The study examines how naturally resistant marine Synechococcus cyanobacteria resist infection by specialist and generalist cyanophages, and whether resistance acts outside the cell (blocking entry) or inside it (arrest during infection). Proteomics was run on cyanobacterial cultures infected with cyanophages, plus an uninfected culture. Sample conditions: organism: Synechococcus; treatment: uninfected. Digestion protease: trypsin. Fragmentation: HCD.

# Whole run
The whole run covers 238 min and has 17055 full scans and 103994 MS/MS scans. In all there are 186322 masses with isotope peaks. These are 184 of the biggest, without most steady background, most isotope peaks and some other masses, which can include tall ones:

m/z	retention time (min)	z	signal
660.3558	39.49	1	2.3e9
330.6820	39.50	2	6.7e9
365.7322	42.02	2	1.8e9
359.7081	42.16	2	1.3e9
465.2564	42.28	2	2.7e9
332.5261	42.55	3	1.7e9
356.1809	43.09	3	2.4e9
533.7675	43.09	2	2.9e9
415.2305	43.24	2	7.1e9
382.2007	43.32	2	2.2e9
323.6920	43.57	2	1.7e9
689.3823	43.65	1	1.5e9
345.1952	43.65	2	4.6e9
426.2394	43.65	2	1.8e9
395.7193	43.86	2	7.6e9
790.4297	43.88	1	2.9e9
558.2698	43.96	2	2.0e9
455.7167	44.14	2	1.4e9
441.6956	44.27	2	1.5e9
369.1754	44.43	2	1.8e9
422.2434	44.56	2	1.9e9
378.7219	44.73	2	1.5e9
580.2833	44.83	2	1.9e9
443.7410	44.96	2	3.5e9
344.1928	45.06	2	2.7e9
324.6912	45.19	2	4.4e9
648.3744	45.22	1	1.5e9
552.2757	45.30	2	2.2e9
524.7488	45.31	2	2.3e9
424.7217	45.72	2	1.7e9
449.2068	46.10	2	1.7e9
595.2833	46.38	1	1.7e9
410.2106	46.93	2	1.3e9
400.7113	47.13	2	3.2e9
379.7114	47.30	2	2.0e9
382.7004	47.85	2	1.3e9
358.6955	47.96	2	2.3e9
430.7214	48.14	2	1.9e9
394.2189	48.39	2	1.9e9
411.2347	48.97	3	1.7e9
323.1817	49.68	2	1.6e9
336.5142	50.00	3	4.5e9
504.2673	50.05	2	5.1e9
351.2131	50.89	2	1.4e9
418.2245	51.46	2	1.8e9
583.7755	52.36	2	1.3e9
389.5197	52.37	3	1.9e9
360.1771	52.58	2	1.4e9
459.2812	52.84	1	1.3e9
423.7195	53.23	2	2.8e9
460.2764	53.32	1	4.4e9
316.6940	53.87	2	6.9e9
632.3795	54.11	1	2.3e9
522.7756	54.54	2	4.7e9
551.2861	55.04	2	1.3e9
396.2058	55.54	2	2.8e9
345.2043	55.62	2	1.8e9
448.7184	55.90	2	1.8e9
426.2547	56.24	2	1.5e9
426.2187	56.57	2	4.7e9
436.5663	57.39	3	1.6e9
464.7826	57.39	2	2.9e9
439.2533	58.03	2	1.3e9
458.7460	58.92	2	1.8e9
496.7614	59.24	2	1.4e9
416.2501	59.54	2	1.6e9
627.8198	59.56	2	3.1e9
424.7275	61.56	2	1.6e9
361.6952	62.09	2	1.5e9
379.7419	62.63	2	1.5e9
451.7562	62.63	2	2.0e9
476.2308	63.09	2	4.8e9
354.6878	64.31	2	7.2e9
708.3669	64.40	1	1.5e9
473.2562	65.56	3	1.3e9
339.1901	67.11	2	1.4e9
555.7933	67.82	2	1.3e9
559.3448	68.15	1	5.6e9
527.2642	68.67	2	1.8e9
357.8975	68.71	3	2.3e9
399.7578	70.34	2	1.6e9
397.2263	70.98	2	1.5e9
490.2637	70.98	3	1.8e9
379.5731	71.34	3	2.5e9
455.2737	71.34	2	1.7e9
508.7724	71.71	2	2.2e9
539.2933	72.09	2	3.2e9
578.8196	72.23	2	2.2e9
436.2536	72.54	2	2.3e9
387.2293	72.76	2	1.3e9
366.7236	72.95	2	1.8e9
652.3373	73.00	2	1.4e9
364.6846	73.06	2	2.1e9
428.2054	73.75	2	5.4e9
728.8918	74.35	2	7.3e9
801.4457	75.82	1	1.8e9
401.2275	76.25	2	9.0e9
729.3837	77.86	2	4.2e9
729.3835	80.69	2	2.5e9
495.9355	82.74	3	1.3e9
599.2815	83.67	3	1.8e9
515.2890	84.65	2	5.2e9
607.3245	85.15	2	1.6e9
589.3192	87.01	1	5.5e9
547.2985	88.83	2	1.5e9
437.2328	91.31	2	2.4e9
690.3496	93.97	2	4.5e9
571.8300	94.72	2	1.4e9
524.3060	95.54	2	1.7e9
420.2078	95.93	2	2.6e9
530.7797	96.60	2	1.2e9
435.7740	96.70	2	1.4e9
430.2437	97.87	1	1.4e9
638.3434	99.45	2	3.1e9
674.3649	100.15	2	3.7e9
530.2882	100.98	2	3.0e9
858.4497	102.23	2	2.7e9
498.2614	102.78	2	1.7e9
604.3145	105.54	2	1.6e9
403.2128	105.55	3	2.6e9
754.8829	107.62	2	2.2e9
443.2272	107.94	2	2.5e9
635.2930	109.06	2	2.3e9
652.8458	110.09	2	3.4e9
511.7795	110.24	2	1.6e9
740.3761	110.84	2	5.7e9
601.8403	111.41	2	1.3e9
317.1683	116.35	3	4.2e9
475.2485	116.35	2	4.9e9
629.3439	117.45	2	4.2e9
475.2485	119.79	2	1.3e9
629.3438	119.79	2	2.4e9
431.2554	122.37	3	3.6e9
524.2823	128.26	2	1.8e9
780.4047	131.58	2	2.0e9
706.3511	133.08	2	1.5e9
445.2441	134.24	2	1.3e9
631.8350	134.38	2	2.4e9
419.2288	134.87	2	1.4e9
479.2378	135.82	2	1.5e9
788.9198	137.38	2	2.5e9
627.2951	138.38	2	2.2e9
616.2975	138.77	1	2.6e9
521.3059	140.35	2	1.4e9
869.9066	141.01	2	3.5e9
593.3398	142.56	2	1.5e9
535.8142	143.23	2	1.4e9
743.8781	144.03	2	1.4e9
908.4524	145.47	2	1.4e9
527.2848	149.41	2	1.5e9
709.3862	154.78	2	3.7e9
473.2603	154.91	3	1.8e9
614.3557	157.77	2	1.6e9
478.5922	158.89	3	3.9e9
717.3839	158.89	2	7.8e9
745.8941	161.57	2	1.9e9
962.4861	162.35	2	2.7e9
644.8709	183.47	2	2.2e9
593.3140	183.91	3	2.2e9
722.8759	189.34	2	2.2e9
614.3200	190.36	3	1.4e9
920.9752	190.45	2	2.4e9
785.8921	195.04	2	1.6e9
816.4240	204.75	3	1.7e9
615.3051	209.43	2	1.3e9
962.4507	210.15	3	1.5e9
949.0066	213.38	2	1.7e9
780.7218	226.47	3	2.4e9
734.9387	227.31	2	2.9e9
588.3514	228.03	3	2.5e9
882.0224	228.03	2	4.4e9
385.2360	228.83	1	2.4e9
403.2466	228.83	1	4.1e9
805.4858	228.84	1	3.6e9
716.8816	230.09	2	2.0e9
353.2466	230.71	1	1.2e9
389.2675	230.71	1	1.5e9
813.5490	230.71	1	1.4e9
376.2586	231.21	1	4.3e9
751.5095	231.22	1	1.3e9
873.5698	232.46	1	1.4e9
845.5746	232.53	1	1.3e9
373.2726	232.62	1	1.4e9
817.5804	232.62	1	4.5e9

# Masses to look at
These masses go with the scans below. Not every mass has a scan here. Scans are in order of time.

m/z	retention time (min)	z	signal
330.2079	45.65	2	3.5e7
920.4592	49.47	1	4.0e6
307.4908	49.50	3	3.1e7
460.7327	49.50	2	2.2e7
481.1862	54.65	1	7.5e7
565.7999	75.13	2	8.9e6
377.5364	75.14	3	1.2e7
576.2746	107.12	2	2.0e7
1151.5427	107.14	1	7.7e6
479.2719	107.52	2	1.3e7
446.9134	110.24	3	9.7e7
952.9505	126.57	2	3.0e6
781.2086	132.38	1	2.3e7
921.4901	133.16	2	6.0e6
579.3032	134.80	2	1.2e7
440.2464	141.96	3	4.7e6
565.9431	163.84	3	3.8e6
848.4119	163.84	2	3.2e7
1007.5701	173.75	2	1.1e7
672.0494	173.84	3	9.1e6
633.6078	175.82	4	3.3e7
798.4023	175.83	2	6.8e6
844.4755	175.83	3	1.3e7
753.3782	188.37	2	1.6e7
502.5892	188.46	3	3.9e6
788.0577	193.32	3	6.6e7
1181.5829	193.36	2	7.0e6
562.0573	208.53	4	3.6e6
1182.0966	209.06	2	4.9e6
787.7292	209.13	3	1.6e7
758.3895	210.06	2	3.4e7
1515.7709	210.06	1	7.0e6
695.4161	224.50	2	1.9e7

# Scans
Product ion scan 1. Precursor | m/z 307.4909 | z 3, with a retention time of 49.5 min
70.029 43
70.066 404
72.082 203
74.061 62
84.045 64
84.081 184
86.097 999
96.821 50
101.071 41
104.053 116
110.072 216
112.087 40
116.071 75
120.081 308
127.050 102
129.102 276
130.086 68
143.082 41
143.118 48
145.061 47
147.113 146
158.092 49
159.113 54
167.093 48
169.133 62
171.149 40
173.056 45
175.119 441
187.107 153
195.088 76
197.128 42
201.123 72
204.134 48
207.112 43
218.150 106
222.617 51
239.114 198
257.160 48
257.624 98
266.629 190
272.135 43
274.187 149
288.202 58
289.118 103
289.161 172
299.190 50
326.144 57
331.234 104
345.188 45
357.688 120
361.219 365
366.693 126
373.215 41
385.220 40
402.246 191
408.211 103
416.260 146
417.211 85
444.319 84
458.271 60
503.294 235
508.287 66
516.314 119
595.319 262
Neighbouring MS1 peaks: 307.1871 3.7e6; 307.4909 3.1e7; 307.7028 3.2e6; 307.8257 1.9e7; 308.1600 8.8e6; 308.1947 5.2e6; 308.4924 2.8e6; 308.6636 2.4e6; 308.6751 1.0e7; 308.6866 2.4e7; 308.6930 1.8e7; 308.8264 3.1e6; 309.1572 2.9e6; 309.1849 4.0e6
Plausible peptides:
1) STHSFSVR - 99%
Peaks accounted for: 175.119: y(1), 274.187: y(2), 361.219: y(3), 508.287: y(4), 595.319: y(5), 366.693: y(6)^2, 326.144: b(3), 158.092: y(1)-NH3, 257.160: y(2)-NH3, 289.161: y(5)-H2O^2, 357.688: y(6)-H2O^2, 408.211: y(7)-H2O^2, 72.082: Imm-V, 74.061: Imm-T, 110.072: Imm-H, 112.087: Imm-R-NH3, 120.081: Imm-F

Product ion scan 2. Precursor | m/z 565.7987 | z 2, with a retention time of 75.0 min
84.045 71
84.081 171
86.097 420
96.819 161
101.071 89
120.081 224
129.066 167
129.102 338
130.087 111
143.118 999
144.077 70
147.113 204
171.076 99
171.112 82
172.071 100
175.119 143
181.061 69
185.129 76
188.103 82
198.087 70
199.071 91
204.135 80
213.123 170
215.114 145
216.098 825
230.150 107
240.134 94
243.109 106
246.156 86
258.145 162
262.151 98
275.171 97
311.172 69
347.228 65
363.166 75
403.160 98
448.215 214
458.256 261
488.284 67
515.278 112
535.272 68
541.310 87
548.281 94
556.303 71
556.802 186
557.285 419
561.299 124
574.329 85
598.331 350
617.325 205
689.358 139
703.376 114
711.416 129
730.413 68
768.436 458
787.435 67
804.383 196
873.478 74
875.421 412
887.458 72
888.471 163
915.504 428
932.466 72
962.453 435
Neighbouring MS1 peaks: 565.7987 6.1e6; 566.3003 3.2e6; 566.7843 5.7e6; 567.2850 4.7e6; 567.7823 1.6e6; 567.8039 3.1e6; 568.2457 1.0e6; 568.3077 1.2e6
Plausible peptides:
1) TNFGIGH[+57.0215]SIK - 90%
Peaks accounted for: 147.113: y(1), 347.228: y(3), 541.310: y(4), 598.331: y(5), 711.416: y(6), 768.436: y(7), 915.504: y(8), 458.256: y(8)^2, 515.278: y(9)^2, 216.098: b(2), 363.166: b(3), 129.102: y(1)-H2O, 130.087: y(1)-NH3, 198.087: b(2)-H2O, 199.071: b(2)-NH3, 403.160: b(4)-NH3, 188.103: a(2), 557.285: precursor-NH3^2, 143.118: int GI-CO, 171.112: int GI, 84.081: Imm-K-NH3, 86.097: Imm-L/I, 120.081: Imm-F

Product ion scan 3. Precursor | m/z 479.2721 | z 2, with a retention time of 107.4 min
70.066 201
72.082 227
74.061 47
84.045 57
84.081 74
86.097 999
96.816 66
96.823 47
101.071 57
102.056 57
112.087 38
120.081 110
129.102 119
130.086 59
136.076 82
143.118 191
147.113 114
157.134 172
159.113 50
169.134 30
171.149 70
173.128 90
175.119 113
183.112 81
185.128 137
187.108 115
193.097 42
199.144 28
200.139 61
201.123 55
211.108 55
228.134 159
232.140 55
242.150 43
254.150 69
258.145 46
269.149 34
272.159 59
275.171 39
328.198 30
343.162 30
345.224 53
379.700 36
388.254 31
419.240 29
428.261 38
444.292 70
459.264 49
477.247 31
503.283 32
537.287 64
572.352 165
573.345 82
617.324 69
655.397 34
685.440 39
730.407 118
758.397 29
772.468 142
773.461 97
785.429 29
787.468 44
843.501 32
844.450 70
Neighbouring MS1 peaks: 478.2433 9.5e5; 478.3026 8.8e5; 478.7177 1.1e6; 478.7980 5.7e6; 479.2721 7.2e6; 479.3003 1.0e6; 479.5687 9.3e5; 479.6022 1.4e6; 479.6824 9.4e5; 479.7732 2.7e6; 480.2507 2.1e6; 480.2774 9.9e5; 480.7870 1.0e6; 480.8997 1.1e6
Plausible peptides:
1) LNLNDLQK - 99%
Peaks accounted for: 147.113: y(1), 275.171: y(2), 388.254: y(3), 503.283: y(4), 617.324: y(5), 730.407: y(6), 844.450: y(7), 228.134: b(2), 129.102: y(1)-H2O, 130.086: y(1)-NH3, 258.145: y(2)-NH3, 211.108: b(2)-NH3, 200.139: a(2), 343.162: int LND, 84.045: Imm-Q-NH3, 84.081: Imm-K-NH3, 86.097: Imm-L/I, 101.071: Imm-Q

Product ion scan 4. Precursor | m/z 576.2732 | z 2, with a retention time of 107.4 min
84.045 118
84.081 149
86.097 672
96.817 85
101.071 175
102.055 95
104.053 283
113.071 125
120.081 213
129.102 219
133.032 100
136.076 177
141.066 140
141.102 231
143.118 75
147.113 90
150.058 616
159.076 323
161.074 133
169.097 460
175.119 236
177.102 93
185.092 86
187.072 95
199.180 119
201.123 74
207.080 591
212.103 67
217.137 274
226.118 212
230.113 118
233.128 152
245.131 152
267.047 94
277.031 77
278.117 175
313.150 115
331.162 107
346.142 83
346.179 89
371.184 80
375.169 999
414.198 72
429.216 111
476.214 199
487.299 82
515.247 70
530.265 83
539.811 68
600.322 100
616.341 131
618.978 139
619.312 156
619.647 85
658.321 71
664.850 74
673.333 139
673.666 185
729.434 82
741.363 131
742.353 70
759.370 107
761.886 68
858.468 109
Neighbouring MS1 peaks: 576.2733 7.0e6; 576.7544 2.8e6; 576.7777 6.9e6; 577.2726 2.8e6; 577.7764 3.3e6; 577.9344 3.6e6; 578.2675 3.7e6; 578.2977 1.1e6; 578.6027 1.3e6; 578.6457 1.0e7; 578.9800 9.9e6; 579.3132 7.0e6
Plausible peptides:
1) MLTTQTTPAGM - 99%
Peaks accounted for: 150.058: y(1), 207.080: y(2), 278.117: y(3), 375.169: y(4), 476.214: y(5), 245.131: b(2), 346.179: b(3), 429.216: b(4)-H2O, 658.321: b(6)-H2O, 759.370: b(7)-H2O, 217.137: a(2), 226.118: int PAG, 313.150: int TTQ-H2O, 331.162: int TTQ, 84.045: Imm-Q-NH3, 86.097: Imm-L/I, 101.071: Imm-Q, 104.053: Imm-M

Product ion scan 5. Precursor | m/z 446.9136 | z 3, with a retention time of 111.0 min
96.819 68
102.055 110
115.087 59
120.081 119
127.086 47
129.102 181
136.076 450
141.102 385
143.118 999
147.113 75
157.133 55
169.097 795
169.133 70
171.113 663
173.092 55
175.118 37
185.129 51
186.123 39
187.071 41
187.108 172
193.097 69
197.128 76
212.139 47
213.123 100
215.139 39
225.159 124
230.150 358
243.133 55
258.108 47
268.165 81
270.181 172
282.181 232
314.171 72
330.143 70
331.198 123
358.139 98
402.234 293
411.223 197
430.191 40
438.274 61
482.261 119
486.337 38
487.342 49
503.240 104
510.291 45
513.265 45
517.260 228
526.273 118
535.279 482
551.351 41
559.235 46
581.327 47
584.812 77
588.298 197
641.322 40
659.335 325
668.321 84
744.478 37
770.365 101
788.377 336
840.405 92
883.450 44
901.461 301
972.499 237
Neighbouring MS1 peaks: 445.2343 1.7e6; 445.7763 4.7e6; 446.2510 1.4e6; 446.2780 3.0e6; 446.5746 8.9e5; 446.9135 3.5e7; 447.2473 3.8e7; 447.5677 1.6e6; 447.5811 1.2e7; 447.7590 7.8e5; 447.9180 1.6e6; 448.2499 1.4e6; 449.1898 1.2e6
Plausible peptides: unassigned

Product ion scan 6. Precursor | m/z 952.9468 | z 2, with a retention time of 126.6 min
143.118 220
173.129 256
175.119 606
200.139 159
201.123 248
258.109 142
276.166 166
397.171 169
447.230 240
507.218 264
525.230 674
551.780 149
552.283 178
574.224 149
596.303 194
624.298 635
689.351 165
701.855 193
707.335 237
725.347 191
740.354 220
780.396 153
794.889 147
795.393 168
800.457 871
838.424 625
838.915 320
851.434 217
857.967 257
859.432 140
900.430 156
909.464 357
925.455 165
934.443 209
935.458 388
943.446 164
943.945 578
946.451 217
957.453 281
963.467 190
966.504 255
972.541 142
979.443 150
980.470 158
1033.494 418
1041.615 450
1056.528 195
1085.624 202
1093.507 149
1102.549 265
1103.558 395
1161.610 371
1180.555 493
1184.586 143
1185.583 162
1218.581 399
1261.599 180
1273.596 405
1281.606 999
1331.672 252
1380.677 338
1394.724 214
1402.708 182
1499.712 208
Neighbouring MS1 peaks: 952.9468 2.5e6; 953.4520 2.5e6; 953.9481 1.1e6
Plausible peptides:
1) NDSWAIDHQATLNTYR - 99%
Peaks accounted for: 175.119: y(1), 966.504: y(8), 1103.558: y(9), 552.283: y(9)^2, 1218.581: y(10), 1331.672: y(11), 1402.708: y(12), 701.855: y(12)^2, 794.889: y(13)^2, 574.224: b(5), 525.230: b(9)-H2O^2, 943.945: precursor-H2O^2, 795.393: y(13)^2 M+1

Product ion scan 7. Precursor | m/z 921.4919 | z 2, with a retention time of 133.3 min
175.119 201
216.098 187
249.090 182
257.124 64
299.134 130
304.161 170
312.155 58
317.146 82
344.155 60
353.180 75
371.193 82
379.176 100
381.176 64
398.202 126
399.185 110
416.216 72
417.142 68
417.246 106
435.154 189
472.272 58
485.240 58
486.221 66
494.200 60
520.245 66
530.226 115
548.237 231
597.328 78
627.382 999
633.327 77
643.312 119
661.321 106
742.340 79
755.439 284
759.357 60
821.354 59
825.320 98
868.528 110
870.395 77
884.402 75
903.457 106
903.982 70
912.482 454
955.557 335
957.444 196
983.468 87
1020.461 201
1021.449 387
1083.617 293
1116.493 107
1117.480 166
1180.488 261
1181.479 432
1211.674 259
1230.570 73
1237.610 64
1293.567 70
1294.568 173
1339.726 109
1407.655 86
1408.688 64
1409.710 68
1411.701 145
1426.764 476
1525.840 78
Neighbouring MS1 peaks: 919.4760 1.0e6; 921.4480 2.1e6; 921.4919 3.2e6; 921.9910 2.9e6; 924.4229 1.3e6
Plausible peptides:
1) QSTVSQQQSLQPLLER - 99%
Peaks accounted for: 175.119: y(1), 304.161: y(2), 417.246: y(3), 627.382: y(5), 755.439: y(6), 868.528: y(7), 955.557: y(8), 1083.617: y(9), 1211.674: y(10), 1339.726: y(11), 1426.764: y(12), 1525.840: y(13), 216.098: b(2), 317.146: b(3), 416.216: b(4), 759.357: b(7), 299.134: b(3)-H2O, 398.202: b(4)-H2O, 399.185: b(4)-NH3, 485.240: b(5)-H2O, 486.221: b(5)-NH3, 742.340: b(7)-NH3, 870.395: b(8)-NH3, 912.482: precursor-H2O^2, 257.124: int QQ, 344.155: int SQQ

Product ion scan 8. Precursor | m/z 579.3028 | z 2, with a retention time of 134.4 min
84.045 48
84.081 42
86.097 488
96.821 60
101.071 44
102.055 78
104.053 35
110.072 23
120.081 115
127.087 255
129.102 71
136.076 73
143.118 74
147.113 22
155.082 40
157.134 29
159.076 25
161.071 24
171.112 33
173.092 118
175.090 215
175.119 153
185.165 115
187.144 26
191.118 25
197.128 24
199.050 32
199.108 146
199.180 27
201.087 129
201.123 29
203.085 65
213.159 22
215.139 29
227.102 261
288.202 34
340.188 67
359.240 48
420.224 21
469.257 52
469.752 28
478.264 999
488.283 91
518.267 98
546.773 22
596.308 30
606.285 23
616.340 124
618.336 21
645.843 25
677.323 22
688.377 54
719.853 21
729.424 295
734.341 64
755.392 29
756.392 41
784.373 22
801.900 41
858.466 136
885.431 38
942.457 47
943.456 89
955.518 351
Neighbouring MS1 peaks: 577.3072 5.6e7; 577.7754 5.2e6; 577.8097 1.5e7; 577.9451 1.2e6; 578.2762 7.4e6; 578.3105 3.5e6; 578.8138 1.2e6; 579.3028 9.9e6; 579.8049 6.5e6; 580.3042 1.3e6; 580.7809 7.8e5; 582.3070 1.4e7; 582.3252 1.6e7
Plausible peptides:
1) AMPELQEALR - 99%
Peaks accounted for: 175.119: y(1), 288.202: y(2), 359.240: y(3), 488.283: y(4), 616.340: y(5), 729.424: y(6), 858.466: y(7), 955.518: y(8), 478.264: y(8)^2, 203.085: b(2), 469.257: y(8)-H2O^2, 469.752: y(8)-NH3^2, 175.090: a(2), 173.092: int EA-CO, 199.108: int PE-CO, 201.087: int EA, 227.102: int PE, 340.188: int PEL, 84.045: Imm-E-H2O, 86.097: Imm-L/I, 101.071: Imm-Q, 102.055: Imm-E, 104.053: Imm-M

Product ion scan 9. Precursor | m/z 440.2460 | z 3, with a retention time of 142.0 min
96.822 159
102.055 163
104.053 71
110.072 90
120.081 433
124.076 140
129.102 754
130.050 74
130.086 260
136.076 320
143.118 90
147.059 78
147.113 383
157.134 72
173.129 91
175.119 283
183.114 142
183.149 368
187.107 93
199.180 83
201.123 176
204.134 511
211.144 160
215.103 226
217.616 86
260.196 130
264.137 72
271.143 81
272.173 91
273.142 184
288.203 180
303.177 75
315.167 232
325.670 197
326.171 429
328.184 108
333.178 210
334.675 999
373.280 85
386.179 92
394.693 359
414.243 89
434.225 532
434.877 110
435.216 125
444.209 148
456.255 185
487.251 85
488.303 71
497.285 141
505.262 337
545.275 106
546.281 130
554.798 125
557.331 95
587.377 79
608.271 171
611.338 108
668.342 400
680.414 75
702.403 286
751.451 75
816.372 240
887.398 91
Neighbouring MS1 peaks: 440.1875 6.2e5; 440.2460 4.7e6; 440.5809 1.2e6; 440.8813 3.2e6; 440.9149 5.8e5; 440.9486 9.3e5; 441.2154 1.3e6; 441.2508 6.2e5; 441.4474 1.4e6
Plausible peptides:
1) PIDYKDVDLLK - 99%
Peaks accounted for: 147.113: y(1), 260.196: y(2), 373.280: y(3), 488.303: y(4), 587.377: y(5), 702.403: y(6), 497.285: y(8)^2, 554.798: y(9)^2, 611.338: y(10)^2, 211.144: b(2), 326.171: b(3), 129.102: y(1)-H2O, 130.086: y(1)-NH3, 546.281: y(9)-NH3^2, 183.149: a(2), 328.184: int VDL, 136.076: Imm-Y

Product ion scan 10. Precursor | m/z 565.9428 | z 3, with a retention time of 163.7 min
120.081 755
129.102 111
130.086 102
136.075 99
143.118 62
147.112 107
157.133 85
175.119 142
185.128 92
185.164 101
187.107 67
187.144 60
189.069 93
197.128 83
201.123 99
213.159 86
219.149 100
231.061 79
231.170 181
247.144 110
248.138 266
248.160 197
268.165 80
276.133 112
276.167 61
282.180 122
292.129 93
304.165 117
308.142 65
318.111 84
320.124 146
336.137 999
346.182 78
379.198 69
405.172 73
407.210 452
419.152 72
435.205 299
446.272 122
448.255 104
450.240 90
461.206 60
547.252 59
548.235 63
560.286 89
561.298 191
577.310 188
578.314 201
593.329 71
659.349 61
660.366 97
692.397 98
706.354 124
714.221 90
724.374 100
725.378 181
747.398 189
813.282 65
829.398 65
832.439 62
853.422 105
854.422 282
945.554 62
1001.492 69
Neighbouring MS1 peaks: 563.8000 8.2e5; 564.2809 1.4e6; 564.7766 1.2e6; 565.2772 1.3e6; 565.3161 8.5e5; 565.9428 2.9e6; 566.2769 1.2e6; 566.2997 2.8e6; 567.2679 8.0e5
Plausible peptides:
1) DGFVSTNDLSVDGLTR - 90%
Peaks accounted for: 175.119: y(1), 276.167: y(2), 446.272: y(4), 561.298: y(5), 660.366: y(6), 747.398: y(7), 320.124: b(3), 292.129: a(3), 304.165: int GFV, 120.081: Imm-F

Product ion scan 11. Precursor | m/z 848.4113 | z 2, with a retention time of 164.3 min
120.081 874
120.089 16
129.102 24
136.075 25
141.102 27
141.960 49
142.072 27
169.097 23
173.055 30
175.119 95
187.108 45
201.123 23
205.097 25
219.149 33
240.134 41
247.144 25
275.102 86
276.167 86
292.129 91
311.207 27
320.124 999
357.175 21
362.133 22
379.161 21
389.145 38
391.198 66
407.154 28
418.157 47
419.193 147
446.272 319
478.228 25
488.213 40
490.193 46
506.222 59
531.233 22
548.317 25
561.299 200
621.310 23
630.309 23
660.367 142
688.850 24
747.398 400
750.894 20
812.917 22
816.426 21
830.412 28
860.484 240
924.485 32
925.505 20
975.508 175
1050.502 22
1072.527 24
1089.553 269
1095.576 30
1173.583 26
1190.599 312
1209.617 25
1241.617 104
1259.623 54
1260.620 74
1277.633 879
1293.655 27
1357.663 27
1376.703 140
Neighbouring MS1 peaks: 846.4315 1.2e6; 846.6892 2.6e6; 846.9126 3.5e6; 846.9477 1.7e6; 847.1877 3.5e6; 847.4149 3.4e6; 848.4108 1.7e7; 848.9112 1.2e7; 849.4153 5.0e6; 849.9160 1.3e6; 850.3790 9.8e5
Same neutral mass as scan 10, in a different charge state. The peaks in common include that scan's b(3), y(1), y(2), y(4), y(5), y(6) and y(7).
Plausible peptides:
1) DGFVSTNDLSVDGLTR - 99%
Peaks accounted for: 175.119: y(1), 276.167: y(2), 446.272: y(4), 561.299: y(5), 660.367: y(6), 747.398: y(7), 860.484: y(8), 975.508: y(9), 1089.553: y(10), 1190.599: y(11), 1277.633: y(12), 1376.703: y(13), 688.850: y(13)^2, 173.055: b(2), 320.124: b(3), 419.193: b(4), 506.222: b(5), 1072.527: y(10)-NH3, 1173.583: y(11)-NH3, 1259.623: y(12)-H2O, 630.309: y(12)-H2O^2, 488.213: b(5)-H2O, 292.129: a(3), 391.198: a(4), 478.228: a(5), 169.097: int VS-H2O, 187.108: int VS, 201.123: int LS, 205.097: int GF, 219.149: int FV-CO, 247.144: int FV, 418.157: int STND, 120.081: Imm-F, 1260.620: y(12)-H2O M+1

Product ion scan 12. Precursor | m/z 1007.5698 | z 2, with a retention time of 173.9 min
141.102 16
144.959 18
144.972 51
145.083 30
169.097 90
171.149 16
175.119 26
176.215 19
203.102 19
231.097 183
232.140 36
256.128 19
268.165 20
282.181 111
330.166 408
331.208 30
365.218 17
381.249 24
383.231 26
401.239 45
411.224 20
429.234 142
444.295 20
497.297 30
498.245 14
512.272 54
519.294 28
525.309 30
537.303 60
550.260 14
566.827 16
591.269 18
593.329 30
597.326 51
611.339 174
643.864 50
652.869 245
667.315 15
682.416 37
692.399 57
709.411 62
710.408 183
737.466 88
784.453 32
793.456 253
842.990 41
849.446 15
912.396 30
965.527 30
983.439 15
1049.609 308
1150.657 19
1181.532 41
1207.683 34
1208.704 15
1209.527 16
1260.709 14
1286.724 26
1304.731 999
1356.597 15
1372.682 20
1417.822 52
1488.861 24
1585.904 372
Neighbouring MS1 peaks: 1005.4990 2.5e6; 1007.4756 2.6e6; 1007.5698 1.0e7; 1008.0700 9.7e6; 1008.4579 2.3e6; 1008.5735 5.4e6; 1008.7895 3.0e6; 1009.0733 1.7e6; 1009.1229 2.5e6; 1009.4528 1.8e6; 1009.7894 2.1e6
Plausible peptides:
1) TEVVPALPGTPGGTPPVIVGR - 99%
Peaks accounted for: 175.119: y(1), 232.140: y(2), 331.208: y(3), 444.295: y(4), 737.466: y(7), 1049.609: y(11), 525.309: y(11)^2, 1150.657: y(12), 1207.683: y(13), 1304.731: y(14), 652.869: y(14)^2, 1417.822: y(15), 709.411: y(15)^2, 1488.861: y(16), 1585.904: y(17), 793.456: y(17)^2, 842.990: y(18)^2, 231.097: b(2), 330.166: b(3), 429.234: b(4), 597.326: b(6), 710.408: b(7), 965.527: b(10), 566.827: y(12)-H2O^2, 1286.724: y(14)-H2O, 643.864: y(14)-H2O^2, 784.453: y(17)-H2O^2, 411.224: b(4)-H2O, 692.399: b(7)-H2O, 203.102: a(2), 401.239: a(4), 682.416: a(7), 141.102: int PA-CO, 169.097: int PA, 256.128: int PGT, 268.165: int VPA, 282.181: int PAL, 381.249: int VPAL, 537.303: int PALPGT

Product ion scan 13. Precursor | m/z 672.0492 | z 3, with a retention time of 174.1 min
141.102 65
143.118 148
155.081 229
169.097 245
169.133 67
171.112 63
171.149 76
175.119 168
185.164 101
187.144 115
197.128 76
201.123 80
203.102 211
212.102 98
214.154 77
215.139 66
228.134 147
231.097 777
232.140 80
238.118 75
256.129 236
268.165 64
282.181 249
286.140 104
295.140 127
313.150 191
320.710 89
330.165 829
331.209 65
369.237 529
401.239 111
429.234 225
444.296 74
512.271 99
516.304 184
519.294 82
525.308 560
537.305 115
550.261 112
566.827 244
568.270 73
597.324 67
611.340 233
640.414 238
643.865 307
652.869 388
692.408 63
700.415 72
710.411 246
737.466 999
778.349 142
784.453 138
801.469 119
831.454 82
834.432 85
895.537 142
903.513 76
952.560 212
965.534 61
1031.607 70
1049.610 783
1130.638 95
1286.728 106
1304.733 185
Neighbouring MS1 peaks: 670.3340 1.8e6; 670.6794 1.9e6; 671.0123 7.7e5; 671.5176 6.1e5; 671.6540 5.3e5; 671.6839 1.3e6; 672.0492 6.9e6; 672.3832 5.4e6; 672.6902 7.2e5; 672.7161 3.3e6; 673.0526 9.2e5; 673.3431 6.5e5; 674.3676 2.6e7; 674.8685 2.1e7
The same neutral mass as scan 12, at another charge and at about the same time. Shared peaks include scan 12's y(2), y(3), y(4), y(7), y(11), y(11)^2, y(14) and y(14)^2.
Plausible peptides:
1) TEVVPALPGTPGGTPPVIVGR - 99%
Peaks accounted for: 175.119: y(1), 232.140: y(2), 331.209: y(3), 444.296: y(4), 640.414: y(6), 320.710: y(6)^2, 737.466: y(7), 369.237: y(7)^2, 895.537: y(9), 952.560: y(10), 1049.610: y(11), 525.308: y(11)^2, 1304.733: y(14), 652.869: y(14)^2, 231.097: b(2), 330.165: b(3), 429.234: b(4), 597.324: b(6), 710.411: b(7), 965.534: b(10), 1031.607: y(11)-H2O, 516.304: y(11)-H2O^2, 566.827: y(12)-H2O^2, 1286.728: y(14)-H2O, 643.865: y(14)-H2O^2, 784.453: y(17)-H2O^2, 203.102: a(2), 401.239: a(4), 141.102: int PA-CO, 155.081: int PG, 169.097: int PA, 169.133: int VP-CO, 197.128: int VP, 212.102: int PGG, 238.118: int PGT-H2O, 256.129: int PGT, 268.165: int VPA, 282.181: int PAL, 313.150: int GTPG, 537.305: int PALPGT

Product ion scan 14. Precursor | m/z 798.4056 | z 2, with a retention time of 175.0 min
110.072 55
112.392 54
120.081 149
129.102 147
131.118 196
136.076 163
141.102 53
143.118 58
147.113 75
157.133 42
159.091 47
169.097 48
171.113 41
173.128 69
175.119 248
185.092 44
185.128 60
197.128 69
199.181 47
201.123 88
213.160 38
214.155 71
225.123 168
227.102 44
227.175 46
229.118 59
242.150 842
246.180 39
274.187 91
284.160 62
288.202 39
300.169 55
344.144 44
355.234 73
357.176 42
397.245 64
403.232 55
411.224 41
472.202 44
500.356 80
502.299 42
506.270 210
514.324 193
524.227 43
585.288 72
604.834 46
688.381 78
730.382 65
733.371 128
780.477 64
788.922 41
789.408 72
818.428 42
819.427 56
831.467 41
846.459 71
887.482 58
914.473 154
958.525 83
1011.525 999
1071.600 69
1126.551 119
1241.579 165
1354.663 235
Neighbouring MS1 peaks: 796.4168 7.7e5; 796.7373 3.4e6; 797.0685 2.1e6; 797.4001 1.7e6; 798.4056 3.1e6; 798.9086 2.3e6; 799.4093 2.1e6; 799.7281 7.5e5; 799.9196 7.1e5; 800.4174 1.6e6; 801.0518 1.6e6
Plausible peptides:
1) LQIDDPPEWVEVR - 99%
Peaks accounted for: 175.119: y(1), 274.187: y(2), 403.232: y(3), 502.299: y(4), 688.381: y(5), 914.473: y(7), 1011.525: y(8), 506.270: y(8)^2, 1126.551: y(9), 1241.579: y(10), 1354.663: y(11), 242.150: b(2), 355.234: b(3), 585.288: b(5), 225.123: b(2)-NH3, 214.155: a(2), 789.408: precursor-H2O^2, 201.123: int ID-CO, 227.102: int PE, 229.118: int ID, 344.144: int IDD, 357.176: int QID, 472.202: int QIDD, 159.091: Imm-W

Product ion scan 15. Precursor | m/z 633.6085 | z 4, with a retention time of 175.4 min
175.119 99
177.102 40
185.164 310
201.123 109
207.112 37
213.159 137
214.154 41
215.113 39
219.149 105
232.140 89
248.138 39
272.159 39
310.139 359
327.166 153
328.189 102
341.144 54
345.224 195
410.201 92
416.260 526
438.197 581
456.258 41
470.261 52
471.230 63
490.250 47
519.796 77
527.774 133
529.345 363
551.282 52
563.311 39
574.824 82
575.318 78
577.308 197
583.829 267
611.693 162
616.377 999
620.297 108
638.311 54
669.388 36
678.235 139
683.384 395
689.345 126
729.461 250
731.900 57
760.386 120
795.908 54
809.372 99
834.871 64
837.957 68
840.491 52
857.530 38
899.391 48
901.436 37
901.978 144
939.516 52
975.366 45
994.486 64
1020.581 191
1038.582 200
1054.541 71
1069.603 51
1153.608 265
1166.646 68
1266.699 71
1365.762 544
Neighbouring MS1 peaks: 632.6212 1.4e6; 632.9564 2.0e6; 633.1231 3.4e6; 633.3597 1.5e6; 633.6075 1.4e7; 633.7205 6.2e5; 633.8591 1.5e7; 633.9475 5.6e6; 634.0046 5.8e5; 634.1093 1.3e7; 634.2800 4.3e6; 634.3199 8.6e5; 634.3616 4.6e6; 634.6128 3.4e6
Plausible peptides:
1) LVDPVGQHAHVLVPPDQLSLAIGR - 99%
Peaks accounted for: 175.119: y(1), 232.140: y(2), 345.224: y(3), 416.260: y(4), 529.345: y(5), 616.377: y(6), 729.461: y(7), 1069.603: y(10), 1166.646: y(11), 583.829: y(11)^2, 213.159: b(2), 328.189: b(3), 1054.541: b(10), 527.774: b(10)^2, 1153.608: b(11), 577.308: b(11)^2, 1266.699: b(12), 1365.762: b(13), 683.384: b(13)^2, 837.957: b(16)^2, 901.978: b(17)^2, 215.113: y(2)-NH3, 840.491: y(8)-NH3, 574.824: y(11)-H2O^2, 575.318: y(11)-NH3^2, 185.164: a(2), 201.123: int LS, 272.159: int SLA, 310.139: int PPD, 341.144: int PDQ, 438.197: int PPDQ, 551.282: int PPDQL, 638.311: int PPDQLS

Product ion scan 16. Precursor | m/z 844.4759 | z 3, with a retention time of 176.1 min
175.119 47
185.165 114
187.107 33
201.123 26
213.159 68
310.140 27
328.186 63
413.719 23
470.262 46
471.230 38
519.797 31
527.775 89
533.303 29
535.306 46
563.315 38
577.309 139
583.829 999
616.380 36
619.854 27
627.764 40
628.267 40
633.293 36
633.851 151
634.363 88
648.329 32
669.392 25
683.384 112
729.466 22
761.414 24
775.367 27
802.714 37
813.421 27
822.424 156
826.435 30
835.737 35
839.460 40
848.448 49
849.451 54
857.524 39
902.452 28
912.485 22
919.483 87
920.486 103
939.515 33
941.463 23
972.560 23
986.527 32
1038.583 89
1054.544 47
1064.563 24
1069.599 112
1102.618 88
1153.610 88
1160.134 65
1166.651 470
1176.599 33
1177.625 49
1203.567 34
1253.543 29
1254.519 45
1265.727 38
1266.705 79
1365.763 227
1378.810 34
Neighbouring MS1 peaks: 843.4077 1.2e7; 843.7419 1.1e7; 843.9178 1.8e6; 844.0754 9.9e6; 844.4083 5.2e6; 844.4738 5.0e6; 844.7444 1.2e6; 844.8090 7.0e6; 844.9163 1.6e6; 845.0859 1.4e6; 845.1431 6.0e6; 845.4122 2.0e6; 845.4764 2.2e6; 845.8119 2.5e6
The same neutral mass as scan 15, in a different charge state. Shared peaks include scan 15's b(13), b(13)^2, y(1), y(6), y(7), y(10), y(11) and y(11)^2.
Plausible peptides:
1) LVDPVGQHAHVLVPPDQLSLAIGR - 99%
Peaks accounted for: 175.119: y(1), 616.380: y(6), 729.466: y(7), 857.524: y(8), 1069.599: y(10), 535.306: y(10)^2, 1166.651: y(11), 583.829: y(11)^2, 1265.727: y(12), 1378.810: y(13), 1102.618: y(21)^2, 1160.134: y(22)^2, 213.159: b(2), 328.186: b(3), 1054.544: b(10), 527.775: b(10)^2, 1153.610: b(11), 577.309: b(11)^2, 1266.705: b(12), 633.851: b(12)^2, 1365.763: b(13), 683.384: b(13)^2, 563.315: b(6)-H2O, 185.165: a(2), 201.123: int LS, 310.140: int PPD

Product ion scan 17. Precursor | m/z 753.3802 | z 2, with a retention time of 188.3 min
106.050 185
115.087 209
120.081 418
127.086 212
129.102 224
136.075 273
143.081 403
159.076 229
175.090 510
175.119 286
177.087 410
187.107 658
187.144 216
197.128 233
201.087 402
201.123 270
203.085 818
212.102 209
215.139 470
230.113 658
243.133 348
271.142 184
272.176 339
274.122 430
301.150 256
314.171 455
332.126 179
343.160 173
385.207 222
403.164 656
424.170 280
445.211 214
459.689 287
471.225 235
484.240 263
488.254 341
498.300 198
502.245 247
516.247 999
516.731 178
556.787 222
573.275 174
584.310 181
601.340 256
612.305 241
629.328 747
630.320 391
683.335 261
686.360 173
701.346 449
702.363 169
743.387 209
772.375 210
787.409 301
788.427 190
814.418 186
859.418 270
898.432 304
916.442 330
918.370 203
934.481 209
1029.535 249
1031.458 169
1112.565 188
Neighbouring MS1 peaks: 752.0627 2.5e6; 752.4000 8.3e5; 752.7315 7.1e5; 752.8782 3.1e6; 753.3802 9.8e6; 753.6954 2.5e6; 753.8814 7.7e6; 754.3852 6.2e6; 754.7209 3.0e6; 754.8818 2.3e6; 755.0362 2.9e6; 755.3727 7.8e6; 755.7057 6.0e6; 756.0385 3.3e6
Plausible peptides:
1) AMAELLGTELTQAAS - 99%
Peaks accounted for: 106.050: y(1), 177.087: y(2), 203.085: b(2), 274.122: b(3), 403.164: b(4), 516.247: b(5), 629.328: b(6), 686.360: b(7), 787.409: b(8), 916.442: b(9), 1029.535: b(10), 159.076: y(2)-H2O, 230.113: y(3)-H2O, 701.346: y(7)-H2O, 859.418: y(9)-H2O, 898.432: b(9)-H2O, 1112.565: b(11)-H2O, 175.090: a(2), 488.254: a(5), 601.340: a(6), 271.142: int QAA, 301.150: int TQA, 314.171: int AEL, 332.126: int MAE, 445.211: int MAEL

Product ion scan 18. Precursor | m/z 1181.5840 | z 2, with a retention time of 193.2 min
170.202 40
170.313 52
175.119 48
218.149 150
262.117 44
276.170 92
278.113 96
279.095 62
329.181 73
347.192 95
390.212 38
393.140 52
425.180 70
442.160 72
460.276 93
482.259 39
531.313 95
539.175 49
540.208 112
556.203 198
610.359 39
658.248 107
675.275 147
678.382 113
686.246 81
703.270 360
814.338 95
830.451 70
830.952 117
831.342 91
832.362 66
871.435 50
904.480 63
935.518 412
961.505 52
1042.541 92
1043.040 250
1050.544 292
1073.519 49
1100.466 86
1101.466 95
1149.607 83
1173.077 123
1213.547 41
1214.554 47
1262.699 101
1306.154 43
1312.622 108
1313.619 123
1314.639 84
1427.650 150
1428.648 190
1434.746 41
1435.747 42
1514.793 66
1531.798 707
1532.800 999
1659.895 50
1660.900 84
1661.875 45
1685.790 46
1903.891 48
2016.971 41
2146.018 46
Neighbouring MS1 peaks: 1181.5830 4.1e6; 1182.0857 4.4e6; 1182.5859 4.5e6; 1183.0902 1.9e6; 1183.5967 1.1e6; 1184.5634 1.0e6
Plausible peptides:
1) YDYNFKPGDIVN[+0.9840]GTVFALEAK - 99%
Peaks accounted for: 218.149: y(2), 347.192: y(3), 460.276: y(4), 531.313: y(5), 678.382: y(6), 935.518: y(9), 1050.544: y(10), 1149.607: y(11), 1262.699: y(12), 1434.746: y(14), 1531.798: y(15), 1659.895: y(16), 830.451: y(16)^2, 1042.541: y(19)^2, 279.095: b(2), 442.160: b(3), 556.203: b(4), 703.270: b(5), 1100.466: b(9), 1213.547: b(10), 1312.622: b(11), 1427.650: b(12), 329.181: y(3)-H2O, 539.175: b(4)-NH3, 686.246: b(5)-NH3, 814.338: b(6)-NH3, 675.275: a(5), 1173.077: precursor-NH3^2, 262.117: int NF, 276.170: int FK, 278.113: int YN, 390.212: int NFK, 393.140: int DYN, 425.180: int YNF, 482.259: int PGDIV, 540.208: int DYNF, 830.952: y(16)^2 M+1, 1101.466: b(9) M+1, 1214.554: b(10) M+1, 1313.619: b(11) M+1, 1428.648: b(12) M+1, 1435.747: y(14) M+1, 1532.800: y(15) M+1, 1660.900: y(16) M+1

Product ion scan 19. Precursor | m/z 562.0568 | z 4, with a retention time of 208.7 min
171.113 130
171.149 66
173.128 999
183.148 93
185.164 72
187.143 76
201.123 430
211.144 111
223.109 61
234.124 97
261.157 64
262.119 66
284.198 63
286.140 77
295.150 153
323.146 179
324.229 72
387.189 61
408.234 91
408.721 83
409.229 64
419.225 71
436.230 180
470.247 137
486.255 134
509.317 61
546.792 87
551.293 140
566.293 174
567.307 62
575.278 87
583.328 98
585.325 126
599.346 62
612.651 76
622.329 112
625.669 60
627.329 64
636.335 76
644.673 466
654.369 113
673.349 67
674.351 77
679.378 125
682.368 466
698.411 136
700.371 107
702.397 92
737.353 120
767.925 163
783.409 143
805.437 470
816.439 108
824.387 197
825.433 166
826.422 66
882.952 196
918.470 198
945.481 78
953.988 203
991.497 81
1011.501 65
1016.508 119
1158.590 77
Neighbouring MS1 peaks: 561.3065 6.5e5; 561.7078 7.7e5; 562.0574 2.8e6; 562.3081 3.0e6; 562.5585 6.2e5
Plausible peptides:
1) SLIGAGHPILQAAAEHLFSAGGK - 99%
Peaks accounted for: 261.157: y(3), 419.225: y(5), 566.293: y(6), 679.378: y(7), 816.439: y(8), 408.721: y(8)^2, 945.481: y(9), 1016.508: y(10), 1158.590: y(12), 700.371: y(14)^2, 805.437: y(16)^2, 625.669: y(19)^3, 644.673: y(20)^3, 682.368: y(21)^3, 201.123: b(2), 173.128: a(2), 171.113: int IG, 183.148: int PI-CO, 211.144: int PI, 284.198: int LIG, 323.146: int GAGH, 324.229: int PIL

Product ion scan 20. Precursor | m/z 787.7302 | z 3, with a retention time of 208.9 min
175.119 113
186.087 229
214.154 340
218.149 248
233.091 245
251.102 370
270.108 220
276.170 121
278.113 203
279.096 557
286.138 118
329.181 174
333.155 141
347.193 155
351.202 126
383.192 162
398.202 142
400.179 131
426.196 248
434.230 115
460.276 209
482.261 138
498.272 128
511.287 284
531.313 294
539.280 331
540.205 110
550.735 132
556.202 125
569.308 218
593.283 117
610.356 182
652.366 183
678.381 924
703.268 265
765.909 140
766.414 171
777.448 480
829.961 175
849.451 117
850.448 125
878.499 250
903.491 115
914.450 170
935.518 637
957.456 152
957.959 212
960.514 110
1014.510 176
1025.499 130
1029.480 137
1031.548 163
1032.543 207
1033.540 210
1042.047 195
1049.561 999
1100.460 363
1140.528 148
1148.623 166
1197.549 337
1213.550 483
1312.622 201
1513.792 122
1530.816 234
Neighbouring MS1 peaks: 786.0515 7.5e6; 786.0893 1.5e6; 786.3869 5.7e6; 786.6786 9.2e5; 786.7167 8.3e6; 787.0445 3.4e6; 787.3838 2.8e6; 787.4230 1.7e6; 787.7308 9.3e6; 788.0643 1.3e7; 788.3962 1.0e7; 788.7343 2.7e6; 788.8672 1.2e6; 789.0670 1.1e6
Relative to scan 18, the neutral mass is about 0.98 Da lighter. Shared peaks include scan 18's b(10), b(11), y(2), y(3), y(4), y(5), y(6) and y(9). Moved by the same mass, divided by the ion's charge: scan 18's y(10) to 1049.561, y(11) to 1148.623, y(15) to 1530.816, y(16)^2 to 829.961, y(19)^2 to 1042.047.
Plausible peptides:
1) YDYNFKPGDIVNGTVFALEAK - 99%
Peaks accounted for: 218.149: y(2), 347.193: y(3), 460.276: y(4), 531.313: y(5), 678.381: y(6), 777.448: y(7), 878.499: y(8), 935.518: y(9), 1049.561: y(10), 1148.623: y(11), 1530.816: y(15), 765.909: y(15)^2, 829.961: y(16)^2, 903.491: y(17)^2, 960.514: y(18)^2, 1042.047: y(19)^2, 279.096: b(2), 556.202: b(4), 703.268: b(5), 1100.460: b(9), 550.735: b(9)^2, 1213.550: b(10), 1312.622: b(11), 329.181: y(3)-H2O, 1031.548: y(10)-H2O, 1032.543: y(10)-NH3, 1513.792: y(15)-NH3, 1033.540: y(19)-NH3^2, 251.102: a(2), 270.108: int PGD, 276.170: int FK, 278.113: int YN, 286.138: int GDI, 383.192: int PGDI, 398.202: int KPGD, 482.261: int PGDIV, 540.205: int DYNF, 766.414: y(15)^2 M+1

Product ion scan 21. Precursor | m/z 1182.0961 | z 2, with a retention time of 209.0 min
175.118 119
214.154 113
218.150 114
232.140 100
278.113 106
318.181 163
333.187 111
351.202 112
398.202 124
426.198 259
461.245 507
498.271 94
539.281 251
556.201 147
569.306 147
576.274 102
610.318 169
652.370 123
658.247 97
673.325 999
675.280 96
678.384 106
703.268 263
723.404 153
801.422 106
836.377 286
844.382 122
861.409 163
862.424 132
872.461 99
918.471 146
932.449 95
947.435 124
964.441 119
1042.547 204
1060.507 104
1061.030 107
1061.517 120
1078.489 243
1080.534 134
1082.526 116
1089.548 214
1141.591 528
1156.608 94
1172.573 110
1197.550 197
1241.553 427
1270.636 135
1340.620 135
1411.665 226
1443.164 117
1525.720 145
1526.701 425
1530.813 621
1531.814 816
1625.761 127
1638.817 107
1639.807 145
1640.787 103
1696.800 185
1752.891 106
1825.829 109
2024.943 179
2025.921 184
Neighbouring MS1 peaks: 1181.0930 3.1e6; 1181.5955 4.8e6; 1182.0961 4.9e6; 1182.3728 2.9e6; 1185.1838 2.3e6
Plausible peptides:
1) YDYNFKPGDIVNGTVFALEAK at M+2 - 50%
2) something unlisted - 50%
Peaks accounted for: 218.150: y(2), 678.384: y(6), 1530.813: y(15), 556.201: b(4), 703.268: b(5), 675.280: a(5), 1172.573: precursor-NH3^2, 1531.814: y(15) M+1

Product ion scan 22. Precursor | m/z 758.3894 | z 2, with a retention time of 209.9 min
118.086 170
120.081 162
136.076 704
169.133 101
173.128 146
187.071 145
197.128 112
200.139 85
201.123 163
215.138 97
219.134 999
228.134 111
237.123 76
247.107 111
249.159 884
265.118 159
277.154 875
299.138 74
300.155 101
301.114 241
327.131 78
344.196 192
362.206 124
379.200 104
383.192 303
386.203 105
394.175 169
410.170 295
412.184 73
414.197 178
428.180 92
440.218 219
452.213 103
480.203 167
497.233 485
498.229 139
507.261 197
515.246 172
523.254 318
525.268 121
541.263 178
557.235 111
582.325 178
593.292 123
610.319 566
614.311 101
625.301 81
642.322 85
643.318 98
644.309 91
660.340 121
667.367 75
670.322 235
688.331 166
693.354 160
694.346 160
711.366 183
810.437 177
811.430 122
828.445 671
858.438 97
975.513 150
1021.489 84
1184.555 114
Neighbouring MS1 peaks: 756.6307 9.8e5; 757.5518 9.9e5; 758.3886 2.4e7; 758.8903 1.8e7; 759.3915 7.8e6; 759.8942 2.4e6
Plausible peptides:
1) LYYTFPVGENLTV - 99%
Peaks accounted for: 118.086: y(1), 219.134: y(2), 828.445: y(8), 975.513: y(9), 277.154: b(2), 440.218: b(3), 541.263: b(4), 688.331: b(5), 1184.555: b(10), 201.123: y(2)-H2O, 614.311: y(6)-H2O, 810.437: y(8)-H2O, 523.254: b(4)-H2O, 670.322: b(5)-H2O, 249.159: a(2), 660.340: a(5), 169.133: int PV-CO, 187.071: int GE, 197.128: int PV, 200.139: int NL-CO, 215.138: int LT, 228.134: int NL, 237.123: int YT-CO, 247.107: int YT-H2O, 265.118: int YT, 299.138: int YY-CO, 301.114: int GEN, 327.131: int YY, 344.196: int FPV, 383.192: int PVGE, 394.175: int YTF-H2O, 410.170: int YYT-H2O, 412.184: int YTF, 414.197: int GENL, 428.180: int YYT, 497.233: int PVGEN, 610.319: int PVGENL, 120.081: Imm-F, 136.076: Imm-Y

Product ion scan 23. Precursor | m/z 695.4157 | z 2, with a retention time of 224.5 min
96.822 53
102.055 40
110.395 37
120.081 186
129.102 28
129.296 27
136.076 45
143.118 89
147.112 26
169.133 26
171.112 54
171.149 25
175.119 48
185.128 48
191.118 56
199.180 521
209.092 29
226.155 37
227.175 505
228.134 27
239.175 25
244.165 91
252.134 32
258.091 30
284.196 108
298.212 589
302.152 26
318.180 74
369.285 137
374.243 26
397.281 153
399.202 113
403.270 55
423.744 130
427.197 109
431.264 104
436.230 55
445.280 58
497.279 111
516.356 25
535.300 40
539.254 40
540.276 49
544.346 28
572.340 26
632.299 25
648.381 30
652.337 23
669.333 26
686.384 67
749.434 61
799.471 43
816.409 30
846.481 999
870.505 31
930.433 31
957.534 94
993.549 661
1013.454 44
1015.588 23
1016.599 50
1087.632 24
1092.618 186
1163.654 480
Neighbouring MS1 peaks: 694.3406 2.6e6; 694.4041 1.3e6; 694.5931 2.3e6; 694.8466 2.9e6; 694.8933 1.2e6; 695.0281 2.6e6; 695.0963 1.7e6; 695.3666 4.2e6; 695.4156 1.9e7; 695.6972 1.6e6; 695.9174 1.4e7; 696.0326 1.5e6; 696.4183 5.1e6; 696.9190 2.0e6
Plausible peptides:
1) IIAVFPTLVFGGR - 99%
Peaks accounted for: 175.119: y(1), 436.230: y(4), 535.300: y(5), 648.381: y(6), 749.434: y(7), 846.481: y(8), 423.744: y(8)^2, 993.549: y(9), 497.279: y(9)^2, 1092.618: y(10), 1163.654: y(11), 227.175: b(2), 298.212: b(3), 397.281: b(4), 544.346: b(5), 199.180: a(2), 369.285: a(4), 516.356: a(5), 143.118: int AV-CO, 171.112: int AV, 185.128: int IA, 284.196: int IAV, 318.180: int AVF, 431.264: int IAVF, 120.081: Imm-F

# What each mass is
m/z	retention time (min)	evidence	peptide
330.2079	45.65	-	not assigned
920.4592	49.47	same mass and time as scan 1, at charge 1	STHSFSVR
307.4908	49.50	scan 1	STHSFSVR
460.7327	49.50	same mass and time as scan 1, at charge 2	STHSFSVR
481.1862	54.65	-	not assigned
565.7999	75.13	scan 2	TNFGIGH[+57.0215]SIK
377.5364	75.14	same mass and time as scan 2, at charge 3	TNFGIGH[+57.0215]SIK
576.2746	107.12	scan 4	MLTTQTTPAGM
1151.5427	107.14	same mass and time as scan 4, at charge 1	MLTTQTTPAGM
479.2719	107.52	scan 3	LNLNDLQK
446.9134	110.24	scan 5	not assigned
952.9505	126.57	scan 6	NDSWAIDHQATLNTYR
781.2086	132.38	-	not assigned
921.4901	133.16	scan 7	QSTVSQQQSLQPLLER
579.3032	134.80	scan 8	AMPELQEALR
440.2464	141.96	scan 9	PIDYKDVDLLK
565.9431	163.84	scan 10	DGFVSTNDLSVDGLTR
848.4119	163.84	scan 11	DGFVSTNDLSVDGLTR
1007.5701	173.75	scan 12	TEVVPALPGTPGGTPPVIVGR
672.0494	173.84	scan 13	TEVVPALPGTPGGTPPVIVGR
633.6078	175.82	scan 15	LVDPVGQHAHVLVPPDQLSLAIGR
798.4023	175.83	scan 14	LQIDDPPEWVEVR
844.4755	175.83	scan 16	LVDPVGQHAHVLVPPDQLSLAIGR
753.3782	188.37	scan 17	AMAELLGTELTQAAS
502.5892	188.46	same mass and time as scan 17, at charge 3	AMAELLGTELTQAAS
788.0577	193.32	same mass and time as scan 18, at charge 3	YDYNFKPGDIVN[+0.9840]GTVFALEAK
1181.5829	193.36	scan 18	YDYNFKPGDIVN[+0.9840]GTVFALEAK
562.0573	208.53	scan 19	SLIGAGHPILQAAAEHLFSAGGK
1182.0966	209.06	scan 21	YDYNFKPGDIVNGTVFALEAK at M+2 (only a guess)
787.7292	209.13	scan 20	YDYNFKPGDIVNGTVFALEAK
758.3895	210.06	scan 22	LYYTFPVGENLTV
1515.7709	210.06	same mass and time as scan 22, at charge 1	LYYTFPVGENLTV
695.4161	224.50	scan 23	IIAVFPTLVFGGR